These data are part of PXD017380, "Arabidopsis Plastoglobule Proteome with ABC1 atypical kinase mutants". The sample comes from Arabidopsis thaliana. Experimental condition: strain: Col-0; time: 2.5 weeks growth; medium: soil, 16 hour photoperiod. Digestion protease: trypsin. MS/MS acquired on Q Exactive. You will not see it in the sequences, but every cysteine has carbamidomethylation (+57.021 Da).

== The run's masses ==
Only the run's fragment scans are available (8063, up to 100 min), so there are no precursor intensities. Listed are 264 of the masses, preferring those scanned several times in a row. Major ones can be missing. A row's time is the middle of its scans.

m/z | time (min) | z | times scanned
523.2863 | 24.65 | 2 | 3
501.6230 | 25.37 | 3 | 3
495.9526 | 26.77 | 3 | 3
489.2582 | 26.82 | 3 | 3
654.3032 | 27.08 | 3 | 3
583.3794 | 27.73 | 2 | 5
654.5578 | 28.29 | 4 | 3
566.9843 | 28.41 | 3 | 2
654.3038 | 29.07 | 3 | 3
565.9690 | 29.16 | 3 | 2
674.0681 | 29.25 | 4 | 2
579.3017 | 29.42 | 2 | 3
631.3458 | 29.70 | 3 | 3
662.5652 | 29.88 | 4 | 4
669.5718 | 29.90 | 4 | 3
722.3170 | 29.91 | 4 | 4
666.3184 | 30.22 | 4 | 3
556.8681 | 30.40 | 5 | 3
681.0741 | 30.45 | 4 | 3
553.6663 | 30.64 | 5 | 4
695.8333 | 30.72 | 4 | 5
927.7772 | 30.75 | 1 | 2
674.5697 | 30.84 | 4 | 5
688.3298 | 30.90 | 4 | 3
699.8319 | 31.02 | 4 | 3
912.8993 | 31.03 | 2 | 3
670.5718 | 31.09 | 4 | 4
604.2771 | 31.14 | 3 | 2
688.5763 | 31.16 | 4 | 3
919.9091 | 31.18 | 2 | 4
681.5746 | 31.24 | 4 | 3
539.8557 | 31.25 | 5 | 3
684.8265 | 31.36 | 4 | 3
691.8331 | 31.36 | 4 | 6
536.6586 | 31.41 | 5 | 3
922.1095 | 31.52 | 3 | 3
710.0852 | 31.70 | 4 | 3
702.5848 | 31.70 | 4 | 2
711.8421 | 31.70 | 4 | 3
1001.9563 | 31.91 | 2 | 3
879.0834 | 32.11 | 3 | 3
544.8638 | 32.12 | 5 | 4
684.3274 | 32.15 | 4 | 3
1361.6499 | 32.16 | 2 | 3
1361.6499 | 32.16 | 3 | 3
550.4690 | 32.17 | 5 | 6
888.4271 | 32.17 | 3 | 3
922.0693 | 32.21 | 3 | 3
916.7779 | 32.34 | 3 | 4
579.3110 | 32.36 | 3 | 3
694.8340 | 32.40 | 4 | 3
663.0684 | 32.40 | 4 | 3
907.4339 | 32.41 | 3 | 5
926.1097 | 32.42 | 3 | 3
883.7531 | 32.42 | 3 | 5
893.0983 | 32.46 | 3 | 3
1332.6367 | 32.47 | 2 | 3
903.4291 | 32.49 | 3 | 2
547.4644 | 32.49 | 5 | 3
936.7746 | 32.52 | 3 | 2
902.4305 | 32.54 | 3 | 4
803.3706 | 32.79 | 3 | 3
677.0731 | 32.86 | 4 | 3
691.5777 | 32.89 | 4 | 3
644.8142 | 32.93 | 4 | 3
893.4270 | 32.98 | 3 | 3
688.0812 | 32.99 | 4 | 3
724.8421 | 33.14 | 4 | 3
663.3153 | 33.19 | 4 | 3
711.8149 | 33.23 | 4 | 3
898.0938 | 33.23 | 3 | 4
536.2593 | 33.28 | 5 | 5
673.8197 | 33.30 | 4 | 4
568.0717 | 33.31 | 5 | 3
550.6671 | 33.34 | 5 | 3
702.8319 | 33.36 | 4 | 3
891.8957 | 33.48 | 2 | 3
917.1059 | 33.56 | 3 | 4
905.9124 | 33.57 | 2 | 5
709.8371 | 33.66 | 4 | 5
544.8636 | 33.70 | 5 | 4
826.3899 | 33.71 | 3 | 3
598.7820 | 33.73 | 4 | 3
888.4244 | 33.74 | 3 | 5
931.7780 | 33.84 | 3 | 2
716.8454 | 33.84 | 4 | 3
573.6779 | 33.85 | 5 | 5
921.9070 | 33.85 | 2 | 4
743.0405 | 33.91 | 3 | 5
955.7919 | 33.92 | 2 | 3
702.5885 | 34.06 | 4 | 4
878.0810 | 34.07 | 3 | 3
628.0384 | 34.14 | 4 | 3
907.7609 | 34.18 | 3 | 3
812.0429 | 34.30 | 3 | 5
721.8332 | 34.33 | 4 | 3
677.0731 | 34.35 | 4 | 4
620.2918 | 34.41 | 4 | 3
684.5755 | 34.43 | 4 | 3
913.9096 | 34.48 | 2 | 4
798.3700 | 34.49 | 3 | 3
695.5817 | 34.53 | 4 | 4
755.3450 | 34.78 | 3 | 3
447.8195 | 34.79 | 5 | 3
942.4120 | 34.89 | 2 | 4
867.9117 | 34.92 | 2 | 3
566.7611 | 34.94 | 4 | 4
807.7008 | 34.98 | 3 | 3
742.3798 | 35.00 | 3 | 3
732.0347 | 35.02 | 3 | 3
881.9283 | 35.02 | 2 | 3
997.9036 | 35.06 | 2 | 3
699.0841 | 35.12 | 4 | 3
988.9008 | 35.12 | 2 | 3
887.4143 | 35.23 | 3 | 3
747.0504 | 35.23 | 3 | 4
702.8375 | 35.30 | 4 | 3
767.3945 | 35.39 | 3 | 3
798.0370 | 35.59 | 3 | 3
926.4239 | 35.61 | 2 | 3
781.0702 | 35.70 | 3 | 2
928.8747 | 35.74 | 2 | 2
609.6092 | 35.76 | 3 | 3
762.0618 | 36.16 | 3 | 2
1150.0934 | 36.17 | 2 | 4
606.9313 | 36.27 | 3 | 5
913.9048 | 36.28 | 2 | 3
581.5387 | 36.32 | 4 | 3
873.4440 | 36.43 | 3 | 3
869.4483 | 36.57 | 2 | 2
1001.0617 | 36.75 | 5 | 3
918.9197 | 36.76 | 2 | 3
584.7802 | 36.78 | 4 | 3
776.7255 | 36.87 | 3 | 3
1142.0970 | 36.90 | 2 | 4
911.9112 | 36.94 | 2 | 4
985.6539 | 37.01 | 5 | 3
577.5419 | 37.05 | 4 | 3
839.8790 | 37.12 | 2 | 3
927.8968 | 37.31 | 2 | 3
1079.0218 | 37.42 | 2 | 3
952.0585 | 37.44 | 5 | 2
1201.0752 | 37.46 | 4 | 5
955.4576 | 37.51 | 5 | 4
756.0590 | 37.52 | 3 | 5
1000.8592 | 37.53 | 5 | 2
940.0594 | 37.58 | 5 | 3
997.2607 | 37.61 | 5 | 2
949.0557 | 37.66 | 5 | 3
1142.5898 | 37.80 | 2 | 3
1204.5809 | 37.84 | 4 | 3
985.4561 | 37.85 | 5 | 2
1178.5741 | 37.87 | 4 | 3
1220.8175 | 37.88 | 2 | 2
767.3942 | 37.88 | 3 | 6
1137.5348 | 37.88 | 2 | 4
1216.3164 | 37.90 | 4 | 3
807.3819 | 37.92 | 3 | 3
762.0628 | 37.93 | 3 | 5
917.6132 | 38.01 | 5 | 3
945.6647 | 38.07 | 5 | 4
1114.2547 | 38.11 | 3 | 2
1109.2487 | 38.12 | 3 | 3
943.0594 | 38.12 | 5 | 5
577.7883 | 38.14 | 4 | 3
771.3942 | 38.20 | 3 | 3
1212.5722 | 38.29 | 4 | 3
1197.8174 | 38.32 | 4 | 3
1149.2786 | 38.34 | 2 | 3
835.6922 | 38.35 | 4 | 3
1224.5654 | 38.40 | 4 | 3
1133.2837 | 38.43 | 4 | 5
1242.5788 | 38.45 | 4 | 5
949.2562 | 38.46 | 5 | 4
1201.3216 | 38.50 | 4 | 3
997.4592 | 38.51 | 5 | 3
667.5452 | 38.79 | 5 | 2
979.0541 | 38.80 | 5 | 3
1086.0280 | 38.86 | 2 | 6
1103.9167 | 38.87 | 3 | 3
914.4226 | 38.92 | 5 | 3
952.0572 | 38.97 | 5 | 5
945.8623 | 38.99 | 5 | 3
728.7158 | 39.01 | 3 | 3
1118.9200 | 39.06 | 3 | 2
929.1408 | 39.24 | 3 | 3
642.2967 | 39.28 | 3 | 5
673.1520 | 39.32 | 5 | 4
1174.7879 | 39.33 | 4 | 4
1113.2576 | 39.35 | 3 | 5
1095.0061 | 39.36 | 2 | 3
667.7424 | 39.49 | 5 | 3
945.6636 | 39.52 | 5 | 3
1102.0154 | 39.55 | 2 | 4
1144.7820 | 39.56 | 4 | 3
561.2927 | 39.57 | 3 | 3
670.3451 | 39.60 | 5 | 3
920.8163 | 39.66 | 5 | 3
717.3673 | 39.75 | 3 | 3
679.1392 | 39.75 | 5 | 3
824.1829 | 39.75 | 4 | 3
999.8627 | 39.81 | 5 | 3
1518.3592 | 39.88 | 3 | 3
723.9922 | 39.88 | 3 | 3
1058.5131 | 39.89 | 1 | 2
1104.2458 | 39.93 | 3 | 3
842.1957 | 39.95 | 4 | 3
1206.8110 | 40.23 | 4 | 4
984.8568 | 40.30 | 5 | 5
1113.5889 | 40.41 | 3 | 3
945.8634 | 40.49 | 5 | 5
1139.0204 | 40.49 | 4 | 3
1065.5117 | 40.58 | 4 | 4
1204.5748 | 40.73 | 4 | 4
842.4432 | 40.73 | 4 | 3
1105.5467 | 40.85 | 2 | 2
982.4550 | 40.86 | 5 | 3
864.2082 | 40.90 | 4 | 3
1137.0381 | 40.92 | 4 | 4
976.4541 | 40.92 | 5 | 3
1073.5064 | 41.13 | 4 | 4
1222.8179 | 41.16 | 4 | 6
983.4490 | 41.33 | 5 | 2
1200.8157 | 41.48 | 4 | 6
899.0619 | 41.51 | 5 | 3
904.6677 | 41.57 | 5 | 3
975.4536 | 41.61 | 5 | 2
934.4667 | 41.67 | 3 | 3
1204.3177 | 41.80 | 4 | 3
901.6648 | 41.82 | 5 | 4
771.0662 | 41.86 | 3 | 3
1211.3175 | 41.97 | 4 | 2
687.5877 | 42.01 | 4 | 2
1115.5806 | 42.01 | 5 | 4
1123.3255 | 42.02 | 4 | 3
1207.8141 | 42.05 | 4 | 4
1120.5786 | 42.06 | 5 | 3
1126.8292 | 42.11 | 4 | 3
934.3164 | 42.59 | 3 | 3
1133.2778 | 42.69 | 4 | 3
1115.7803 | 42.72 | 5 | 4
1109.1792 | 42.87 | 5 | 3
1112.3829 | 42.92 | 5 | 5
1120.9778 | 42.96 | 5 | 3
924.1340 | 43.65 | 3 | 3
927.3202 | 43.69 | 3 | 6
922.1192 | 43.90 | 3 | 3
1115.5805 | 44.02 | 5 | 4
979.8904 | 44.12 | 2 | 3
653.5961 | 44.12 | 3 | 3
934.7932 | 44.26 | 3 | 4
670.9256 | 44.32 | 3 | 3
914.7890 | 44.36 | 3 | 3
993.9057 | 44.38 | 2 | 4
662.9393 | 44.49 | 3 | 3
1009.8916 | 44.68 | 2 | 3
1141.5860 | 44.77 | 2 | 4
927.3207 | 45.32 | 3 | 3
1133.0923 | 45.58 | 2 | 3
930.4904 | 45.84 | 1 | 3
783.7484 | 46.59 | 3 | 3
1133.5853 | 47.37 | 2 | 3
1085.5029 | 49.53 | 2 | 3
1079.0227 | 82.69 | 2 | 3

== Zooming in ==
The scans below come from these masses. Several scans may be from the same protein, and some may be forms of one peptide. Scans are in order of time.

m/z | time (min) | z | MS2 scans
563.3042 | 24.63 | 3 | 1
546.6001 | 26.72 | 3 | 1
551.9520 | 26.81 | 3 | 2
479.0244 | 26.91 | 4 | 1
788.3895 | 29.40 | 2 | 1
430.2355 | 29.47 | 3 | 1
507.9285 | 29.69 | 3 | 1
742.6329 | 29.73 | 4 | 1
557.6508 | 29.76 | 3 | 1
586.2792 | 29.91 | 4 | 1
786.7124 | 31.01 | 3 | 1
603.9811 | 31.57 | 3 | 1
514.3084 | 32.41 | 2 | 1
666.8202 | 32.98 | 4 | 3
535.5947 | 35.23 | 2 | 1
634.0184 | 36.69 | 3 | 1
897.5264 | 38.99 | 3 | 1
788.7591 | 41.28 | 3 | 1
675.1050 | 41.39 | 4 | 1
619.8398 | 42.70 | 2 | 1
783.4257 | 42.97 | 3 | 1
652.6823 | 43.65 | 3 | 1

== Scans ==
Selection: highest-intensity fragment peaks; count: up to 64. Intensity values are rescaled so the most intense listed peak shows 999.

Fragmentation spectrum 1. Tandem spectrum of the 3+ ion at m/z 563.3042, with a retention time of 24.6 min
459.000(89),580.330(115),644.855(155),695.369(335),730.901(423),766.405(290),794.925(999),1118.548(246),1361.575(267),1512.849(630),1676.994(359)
Proposed peptide: VGAATETELEDRKLR (0.90)
Protein: Chaperonin 60 subunit alpha 1, chloroplastic (CPN60A1, P21238)
Fragment assignments: 580.330 [y9^2]; 644.855 [y10^2]; 695.369 [y11^2]; 730.901 [y12^2]; 766.405 [y13^2]; 794.925 [y14^2]

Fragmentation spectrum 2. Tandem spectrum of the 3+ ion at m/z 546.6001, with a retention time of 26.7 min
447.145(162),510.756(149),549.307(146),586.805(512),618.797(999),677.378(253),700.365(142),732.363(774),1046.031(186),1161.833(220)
Proposed peptide: SSGGLSEDDIQKM[Oxidation]VR (0.90)
Protein: Heat shock 70 kDa protein 10, mitochondrial (HSP70-10, Q9LDZ0)
Fragment assignments: 510.756 [y8^2]; 549.307 [y4]; 618.797 [y10^2]; 677.378 [y5]; 700.365 [y13-64^2]; 732.363 [y13^2]

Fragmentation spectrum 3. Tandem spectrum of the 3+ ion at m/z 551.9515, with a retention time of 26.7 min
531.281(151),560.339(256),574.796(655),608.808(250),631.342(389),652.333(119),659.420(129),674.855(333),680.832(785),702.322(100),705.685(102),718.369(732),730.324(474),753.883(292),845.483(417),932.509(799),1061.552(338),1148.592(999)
Proposed peptide: FASSLSESGEVKVEGK (0.99)
Protein: D-3-phosphoglycerate dehydrogenase 1, chloroplastic (PGDH1, O49485)
Fragment assignments: 531.281 [y10^2]; 560.339 [y5]; 574.796 [y11^2]; 631.342 [y12^2]; 652.333 [b13-18^2]; 659.420 [y6]; 674.855 [y13^2]; 718.369 [y14^2]; 753.883 [y15^2]; 845.483 [y8]; 932.509 [y9]; 1061.552 [y10]; 1148.592 [y11]

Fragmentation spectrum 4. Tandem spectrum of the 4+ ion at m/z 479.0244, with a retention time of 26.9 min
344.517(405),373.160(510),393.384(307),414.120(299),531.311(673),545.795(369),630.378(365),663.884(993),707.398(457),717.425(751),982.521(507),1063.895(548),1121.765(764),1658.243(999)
Proposed peptide: NKDTKPGDKLVSVADVVK (0.60); else another sequence or form (0.40)
Protein: Phosphoglucomutase, chloroplastic (PGMP, Q9SCY0), if the peptide is right
Fragment assignments: 531.311 [y5]; 630.378 [y6]; 663.884 [y13^2]; 717.425 [y7]

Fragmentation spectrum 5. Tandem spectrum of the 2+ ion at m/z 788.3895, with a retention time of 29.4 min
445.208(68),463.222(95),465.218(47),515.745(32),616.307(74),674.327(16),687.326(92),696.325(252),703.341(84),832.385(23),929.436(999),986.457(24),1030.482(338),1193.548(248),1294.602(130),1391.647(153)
Proposed peptide: ALPTYTPESPGDATR (0.99)
Protein: Transketolase-1, chloroplastic (TKL-1, Q8RWV0)
Fragment assignments: 445.208 [y4-17]; 463.222 [int PTYT]; 465.218 [y9^2]; 515.745 [y10^2]; 616.307 [y6]; 687.326 [y13-18^2]; 696.325 [y13^2]; 703.341 [y7]; 832.385 [y8]; 929.436 [y9]; 1030.482 [y10]; 1193.548 [y11]; 1294.602 [y12]; 1391.647 [y13]

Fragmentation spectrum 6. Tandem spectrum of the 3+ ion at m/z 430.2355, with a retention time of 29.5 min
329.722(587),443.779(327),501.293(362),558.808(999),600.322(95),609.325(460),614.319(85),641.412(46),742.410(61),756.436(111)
Proposed peptide: ATDDLDTRLLR (0.99)
Protein: D-3-phosphoglycerate dehydrogenase 1, chloroplastic (PGDH1, O49485)
Fragment assignments: 329.722 [y5^2]; 443.779 [y7^2]; 501.293 [y8^2]; 558.808 [y9^2]; 600.322 [y10-18^2]; 609.325 [y10^2]; 641.412 [y5-17]; 756.436 [y6-17]

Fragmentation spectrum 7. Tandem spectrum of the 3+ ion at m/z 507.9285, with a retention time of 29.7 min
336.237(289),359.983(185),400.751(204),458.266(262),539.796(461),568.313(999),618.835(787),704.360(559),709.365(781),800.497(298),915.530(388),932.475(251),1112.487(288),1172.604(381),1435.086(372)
Proposed peptide: NGNTGYDEIRAAIK (0.99)
Protein: Transketolase-1, chloroplastic (TKL-1, Q8RWV0)
Fragment assignments: 336.237 [y6^2]; 400.751 [y7^2]; 458.266 [y8^2]; 539.796 [y9^2]; 568.313 [y10^2]; 618.835 [y11^2]; 704.360 [y13^2]; 800.497 [y7]; 915.530 [y8]

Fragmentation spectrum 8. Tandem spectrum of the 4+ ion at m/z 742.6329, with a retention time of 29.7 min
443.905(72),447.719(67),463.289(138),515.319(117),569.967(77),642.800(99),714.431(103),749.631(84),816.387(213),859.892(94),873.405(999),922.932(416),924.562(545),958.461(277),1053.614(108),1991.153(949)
Proposed peptide: VASDTYREPHQSPYNVAQPLQAPIGTK (0.90)
Protein: hypothetical protein (AT9943_LOCUS23038, A0A7G2FJQ5)
Fragment assignments: 515.319 [y5]; 642.800 [b11^2]; 714.431 [y7]; 816.387 [b14^2]; 873.405 [b15^2]; 922.932 [b16^2]; 924.562 [y9]; 958.461 [b17^2]

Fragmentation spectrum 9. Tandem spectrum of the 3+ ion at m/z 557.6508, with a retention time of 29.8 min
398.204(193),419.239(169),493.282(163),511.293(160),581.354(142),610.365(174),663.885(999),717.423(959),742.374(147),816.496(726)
Proposed peptide: DTKPGDKLVSVADVVK (0.90)
Protein: Phosphoglucomutase, chloroplastic (PGMP, Q9SCY0)
Fragment assignments: 398.204 [int KPGD]; 663.885 [y13^2]; 717.423 [y7]; 742.374 [b7]; 816.496 [y8]

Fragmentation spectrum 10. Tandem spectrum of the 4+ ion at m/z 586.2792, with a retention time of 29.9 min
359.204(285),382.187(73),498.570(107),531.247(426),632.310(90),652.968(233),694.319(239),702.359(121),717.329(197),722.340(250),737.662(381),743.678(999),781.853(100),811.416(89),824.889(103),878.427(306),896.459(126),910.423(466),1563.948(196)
Proposed peptide: IGTNHGSLSDRIM[Oxidation]SYYGDSPR (0.90)
Protein: 4-hydroxy-3-methylbut-2-en-1-yl diphosphate synthase (ferredoxin), chloroplastic (ISPG, F4K0E8)
Fragment assignments: 359.204 [y3]; 382.187 [b8-17^2]; 531.247 [y5]; 652.968 [y17^3]; 694.319 [y6]; 743.678 [y20^3]; 781.853 [y13^2]; 824.889 [b15^2]; 878.427 [y16-64^2]; 910.423 [y16^2]

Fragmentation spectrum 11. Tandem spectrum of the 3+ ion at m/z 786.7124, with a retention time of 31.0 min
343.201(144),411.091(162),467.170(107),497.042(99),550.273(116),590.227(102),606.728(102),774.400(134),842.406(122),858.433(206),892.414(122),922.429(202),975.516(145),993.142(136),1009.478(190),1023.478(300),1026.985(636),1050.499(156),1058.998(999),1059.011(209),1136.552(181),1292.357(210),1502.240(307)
Proposed peptide: IQTMTTSDTKDITGTVDEVM[Oxidation]R (0.90)
Protein: 4-hydroxy-3-methylbut-2-en-1-yl diphosphate synthase (ferredoxin), chloroplastic (ISPG, F4K0E8)
Fragment assignments: 343.201 [b3]; 550.273 [y4]; 858.433 [y8-64]; 892.414 [y16^2]; 922.429 [y8]; 1023.478 [y9]; 1026.985 [y19-64^2]; 1058.998 [y19^2]; 1136.552 [y10]

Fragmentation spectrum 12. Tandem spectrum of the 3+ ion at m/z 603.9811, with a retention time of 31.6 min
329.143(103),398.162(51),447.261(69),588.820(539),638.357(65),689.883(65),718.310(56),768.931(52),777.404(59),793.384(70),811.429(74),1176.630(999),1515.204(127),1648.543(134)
Proposed peptide: TSSSATVPSLDKNDFLK (0.60); else another sequence or form (0.40)
Protein: phosphoglucomutase (alpha-D-glucose-1,6-bisphosphate-dependent) (At5g17530, A0A1P8BGI7), if the peptide is right
Fragment assignments: 588.820 [y10^2]; 638.357 [y11^2]; 811.429 [y15^2]; 1176.630 [y10]

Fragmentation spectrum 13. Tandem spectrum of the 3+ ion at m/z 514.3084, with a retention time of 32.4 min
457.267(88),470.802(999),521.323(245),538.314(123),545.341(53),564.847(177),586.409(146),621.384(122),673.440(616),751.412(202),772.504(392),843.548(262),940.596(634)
Proposed peptide: EGILSTPAVSAVIRK (0.99)
Protein: Phosphoglucomutase, chloroplastic (PGMP, Q9SCY0)
Fragment assignments: 470.802 [y9^2]; 521.323 [y10^2]; 564.847 [y11^2]; 586.409 [y5]; 621.384 [y12^2]; 673.440 [y6]; 751.412 [b8-18]; 772.504 [y7]; 843.548 [y8]; 940.596 [y9]

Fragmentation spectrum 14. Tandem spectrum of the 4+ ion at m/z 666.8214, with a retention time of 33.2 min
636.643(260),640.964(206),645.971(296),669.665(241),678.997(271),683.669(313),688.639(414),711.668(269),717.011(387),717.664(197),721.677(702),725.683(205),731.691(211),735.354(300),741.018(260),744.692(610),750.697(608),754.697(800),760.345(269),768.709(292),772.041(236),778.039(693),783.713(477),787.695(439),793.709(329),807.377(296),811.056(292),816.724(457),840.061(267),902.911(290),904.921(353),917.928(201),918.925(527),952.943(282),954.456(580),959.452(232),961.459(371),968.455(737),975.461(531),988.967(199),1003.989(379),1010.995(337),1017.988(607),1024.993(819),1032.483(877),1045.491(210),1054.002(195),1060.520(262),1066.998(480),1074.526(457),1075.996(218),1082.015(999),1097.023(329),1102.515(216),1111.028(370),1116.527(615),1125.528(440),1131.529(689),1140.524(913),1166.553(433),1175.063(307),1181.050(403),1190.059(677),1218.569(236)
Proposed peptide: no reliable match

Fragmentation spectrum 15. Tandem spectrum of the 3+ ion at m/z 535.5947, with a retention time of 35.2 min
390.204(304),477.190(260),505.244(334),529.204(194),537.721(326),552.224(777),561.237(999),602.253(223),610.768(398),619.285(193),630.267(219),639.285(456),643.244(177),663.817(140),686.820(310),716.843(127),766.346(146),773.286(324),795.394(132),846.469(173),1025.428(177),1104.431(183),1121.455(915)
Proposed peptide: AVITVPAYFNDSQR and an aluminium ion in place of three protons (+23.958 Da), position not fixed by the fragments (0.40); else another sequence or form (0.60)
Protein: Heat shock 70 kDa protein 6, chloroplastic (HSP70-6, Q9STW6) (or a close relative), if the peptide is right
Fragment assignments: 390.204 [y3]; 477.190 [y7^2]; 529.204 [y4]; 552.224 [y9-18^2]; 561.237 [y9^2]; 602.253 [y10-17^2]; 610.768 [y10^2]; 643.244 [y5]; 773.286 [y6-17]; 1104.431 [y9-17]; 1121.455 [y9]

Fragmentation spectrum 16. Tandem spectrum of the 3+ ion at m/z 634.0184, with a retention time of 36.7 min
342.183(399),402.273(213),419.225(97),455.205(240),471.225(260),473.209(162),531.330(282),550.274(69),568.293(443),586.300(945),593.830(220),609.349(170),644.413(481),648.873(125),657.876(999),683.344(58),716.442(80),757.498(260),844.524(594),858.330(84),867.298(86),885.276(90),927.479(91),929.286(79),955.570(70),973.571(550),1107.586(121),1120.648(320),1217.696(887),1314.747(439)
Proposed peptide: HSFTIPPFESLIEVRK (0.99)
Protein: Protein LIKE EARLY STARVATION, chloroplastic (LESV, Q5EAH9)
Fragment assignments: 342.183 [b6^2]; 455.205 [b4-18]; 471.225 [int PPFE]; 473.209 [b4]; 531.330 [y4]; 568.293 [b5-18]; 586.300 [b5]; 609.349 [y10^2]; 644.413 [y5]; 648.873 [y11-18^2]; 657.876 [y11^2]; 683.344 [b6]; 757.498 [y6]; 844.524 [y7]; 927.479 [b8]; 955.570 [y8-18]; 973.571 [y8]; 1120.648 [y9]; 1217.696 [y10]; 1314.747 [y11]

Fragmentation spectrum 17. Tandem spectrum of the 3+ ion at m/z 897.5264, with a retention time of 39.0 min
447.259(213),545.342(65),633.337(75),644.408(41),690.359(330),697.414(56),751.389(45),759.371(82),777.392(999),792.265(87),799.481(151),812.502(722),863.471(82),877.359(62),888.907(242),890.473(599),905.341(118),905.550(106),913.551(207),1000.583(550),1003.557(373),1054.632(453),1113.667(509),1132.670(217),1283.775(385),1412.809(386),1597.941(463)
Proposed peptide: IAAGNGVGQILVGKEGILSTPAVSAVIR (0.90)
Protein: Phosphoglucomutase, chloroplastic (PGMP, Q9SCY0)
Fragment assignments: 545.342 [y5]; 644.408 [y6]; 812.502 [y8]; 863.471 [b10-18]; 905.550 [y18^2]; 913.551 [y9]; 1000.583 [y10]; 1054.632 [y21^2]; 1113.667 [y11]; 1132.670 [y23^2]; 1283.775 [y13]; 1412.809 [y14]; 1597.941 [y16]

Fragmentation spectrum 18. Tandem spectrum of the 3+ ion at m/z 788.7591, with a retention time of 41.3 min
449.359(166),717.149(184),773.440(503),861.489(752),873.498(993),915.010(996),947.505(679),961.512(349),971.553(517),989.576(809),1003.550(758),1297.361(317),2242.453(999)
Proposed peptide: DGSVLM[Oxidation]SISLDQLKAPELLYR (0.90)
Protein: 4-hydroxy-3-methylbut-2-en-1-yl diphosphate synthase (ferredoxin), chloroplastic (ISPG, F4K0E8)
Fragment assignments: 773.440 [y13^2]; 861.489 [y7]; 873.498 [y15^2]; 971.553 [y17-64^2]; 989.576 [y8]; 1003.550 [y17^2]

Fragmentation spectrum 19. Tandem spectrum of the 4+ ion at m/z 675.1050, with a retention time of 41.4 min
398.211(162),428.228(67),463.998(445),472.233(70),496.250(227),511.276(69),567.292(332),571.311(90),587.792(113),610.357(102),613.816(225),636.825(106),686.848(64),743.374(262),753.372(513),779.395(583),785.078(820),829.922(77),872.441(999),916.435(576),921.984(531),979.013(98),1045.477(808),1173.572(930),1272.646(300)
Proposed peptide: DTKPGDKLVSVADVVKEYWATYGR (0.90)
Protein: Phosphoglucomutase, chloroplastic (PGMP, Q9SCY0)
Fragment assignments: 428.228 [b8^2]; 496.250 [y4]; 567.292 [y5]; 610.357 [int PGDKLV]; 636.825 [y10^2]; 753.372 [y6]; 779.395 [y13^2]; 785.078 [y21^3]; 872.441 [y15^2]; 916.435 [y7]; 921.984 [y16^2]; 1045.477 [y8]; 1173.572 [y9]; 1272.646 [y10]

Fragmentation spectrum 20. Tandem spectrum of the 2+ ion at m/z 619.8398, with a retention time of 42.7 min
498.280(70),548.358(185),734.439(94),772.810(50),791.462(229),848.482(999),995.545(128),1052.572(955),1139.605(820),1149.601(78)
Proposed peptide: VSGFGGWFLLR (0.99)
Protein: phosphoglucomutase (alpha-D-glucose-1,6-bisphosphate-dependent) (At5g17530, A0A1P8BGI7)
Fragment assignments: 498.280 [y8^2]; 548.358 [y4]; 734.439 [y5]; 791.462 [y6]; 848.482 [y7]; 995.545 [y8]; 1052.572 [y9]; 1139.605 [y10]

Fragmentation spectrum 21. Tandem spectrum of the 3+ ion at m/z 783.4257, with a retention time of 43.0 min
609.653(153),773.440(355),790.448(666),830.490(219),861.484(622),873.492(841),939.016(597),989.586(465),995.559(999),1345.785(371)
Compared with scan 18, this peptide measures about 16.00 Da lighter. The peaks in common include that scan's y7, y8, y13^2 and y15^2. Shifted by that mass, divided by the ion's charge: that scan's y17^2 to 995.559.
Proposed peptide: DGSVLMSISLDQLKAPELLYR (0.90)
Protein: 4-hydroxy-3-methylbut-2-en-1-yl diphosphate synthase (ferredoxin), chloroplastic (ISPG, F4K0E8)
Fragment assignments: 773.440 [y13^2]; 790.448 [y6]; 861.484 [y7]; 873.492 [y15^2]; 939.016 [y16^2]; 989.586 [y8]; 995.559 [y17^2]

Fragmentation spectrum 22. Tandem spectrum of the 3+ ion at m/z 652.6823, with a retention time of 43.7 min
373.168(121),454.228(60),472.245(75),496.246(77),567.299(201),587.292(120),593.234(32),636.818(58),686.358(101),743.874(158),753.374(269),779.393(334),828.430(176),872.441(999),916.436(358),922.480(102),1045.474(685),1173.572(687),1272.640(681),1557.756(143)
Relative to scan 19, this peptide measures about 741.37 Da lighter. Recurring here: that scan's y6, y7, y8, y9, y10, y10^2, y13^2 and y15^2.
Proposed peptide: LVSVADVVKEYWATYGR (0.99)
Protein: Phosphoglucomutase, chloroplastic (PGMP, Q9SCY0)
Fragment assignments: 496.246 [y4]; 567.299 [y5]; 587.292 [y9^2]; 636.818 [y10^2]; 686.358 [y11^2]; 743.874 [y12^2]; 753.374 [y6]; 779.393 [y13^2]; 872.441 [y15^2]; 916.436 [y7]; 1045.474 [y8]; 1173.572 [y9]; 1272.640 [y10]; 1557.756 [y13]

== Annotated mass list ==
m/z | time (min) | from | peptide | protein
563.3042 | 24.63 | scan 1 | VGAATETELEDRKLR | CPN60A1
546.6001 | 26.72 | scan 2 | SSGGLSEDDIQKM[Oxidation]VR | HSP70-10
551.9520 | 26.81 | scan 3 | FASSLSESGEVKVEGK | PGDH1
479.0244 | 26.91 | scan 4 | NKDTKPGDKLVSVADVVK (uncertain) | PGMP, if the peptide is right
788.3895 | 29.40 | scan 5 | ALPTYTPESPGDATR | TKL-1
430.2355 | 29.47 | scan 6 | ATDDLDTRLLR | PGDH1
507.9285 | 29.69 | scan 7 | NGNTGYDEIRAAIK | TKL-1
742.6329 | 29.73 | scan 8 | VASDTYREPHQSPYNVAQPLQAPIGTK | hypothetical protein (A0A7G2FJQ5)
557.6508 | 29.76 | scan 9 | DTKPGDKLVSVADVVK | PGMP
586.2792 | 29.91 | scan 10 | IGTNHGSLSDRIM[Oxidation]SYYGDSPR | ISPG
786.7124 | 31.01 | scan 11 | IQTMTTSDTKDITGTVDEVM[Oxidation]R | ISPG
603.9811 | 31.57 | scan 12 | TSSSATVPSLDKNDFLK (uncertain) | phosphoglucomutase (alpha-D-glucose-1,6-bisphosphate-dependent) (A0A1P8BGI7), if the peptide is right
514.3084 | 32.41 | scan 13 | EGILSTPAVSAVIRK | PGMP
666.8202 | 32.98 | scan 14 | no label | -
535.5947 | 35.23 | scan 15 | AVITVPAYFNDSQR plus an aluminium ion in place of three protons (+23.958 Da), site not determined (only a guess) | HSP70-6 (or a close relative), if the peptide is right
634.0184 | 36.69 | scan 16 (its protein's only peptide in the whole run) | HSFTIPPFESLIEVRK | LESV (rests on one peptide)
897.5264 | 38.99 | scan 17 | IAAGNGVGQILVGKEGILSTPAVSAVIR | PGMP
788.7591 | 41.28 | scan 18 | DGSVLM[Oxidation]SISLDQLKAPELLYR | ISPG
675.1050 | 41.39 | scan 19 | DTKPGDKLVSVADVVKEYWATYGR | PGMP
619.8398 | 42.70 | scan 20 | VSGFGGWFLLR | phosphoglucomutase (alpha-D-glucose-1,6-bisphosphate-dependent) (A0A1P8BGI7)
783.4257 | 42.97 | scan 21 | DGSVLMSISLDQLKAPELLYR | ISPG
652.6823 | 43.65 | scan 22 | LVSVADVVKEYWATYGR | PGMP

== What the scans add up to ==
- Scans 3 and 6: 2 peptides of D-3-phosphoglycerate dehydrogenase 1, chloroplastic (PGDH1, O49485). These scans cover residues 421-431 and 492-507 of its 603 residues.
- Scans 5 and 7: 2 peptides of Transketolase-1, chloroplastic (TKL-1, Q8RWV0). These scans cover residues 295-308 and 420-434 of its 741 residues.
- Scans 9, 13, 17, 19 and 22: 5 peptides of Phosphoglucomutase, chloroplastic (PGMP, Q9SCY0). These scans cover residues 141-169 and 465-488 of its 623 residues. Scan 4 may belong here too.
- Scans 10, 11, 18 and 21: 3 peptides of 4-hydroxy-3-methylbut-2-en-1-yl diphosphate synthase (ferredoxin), chloroplastic (ISPG, F4K0E8). These scans cover residues 105-125, 235-255 and 411-431 of its 741 residues.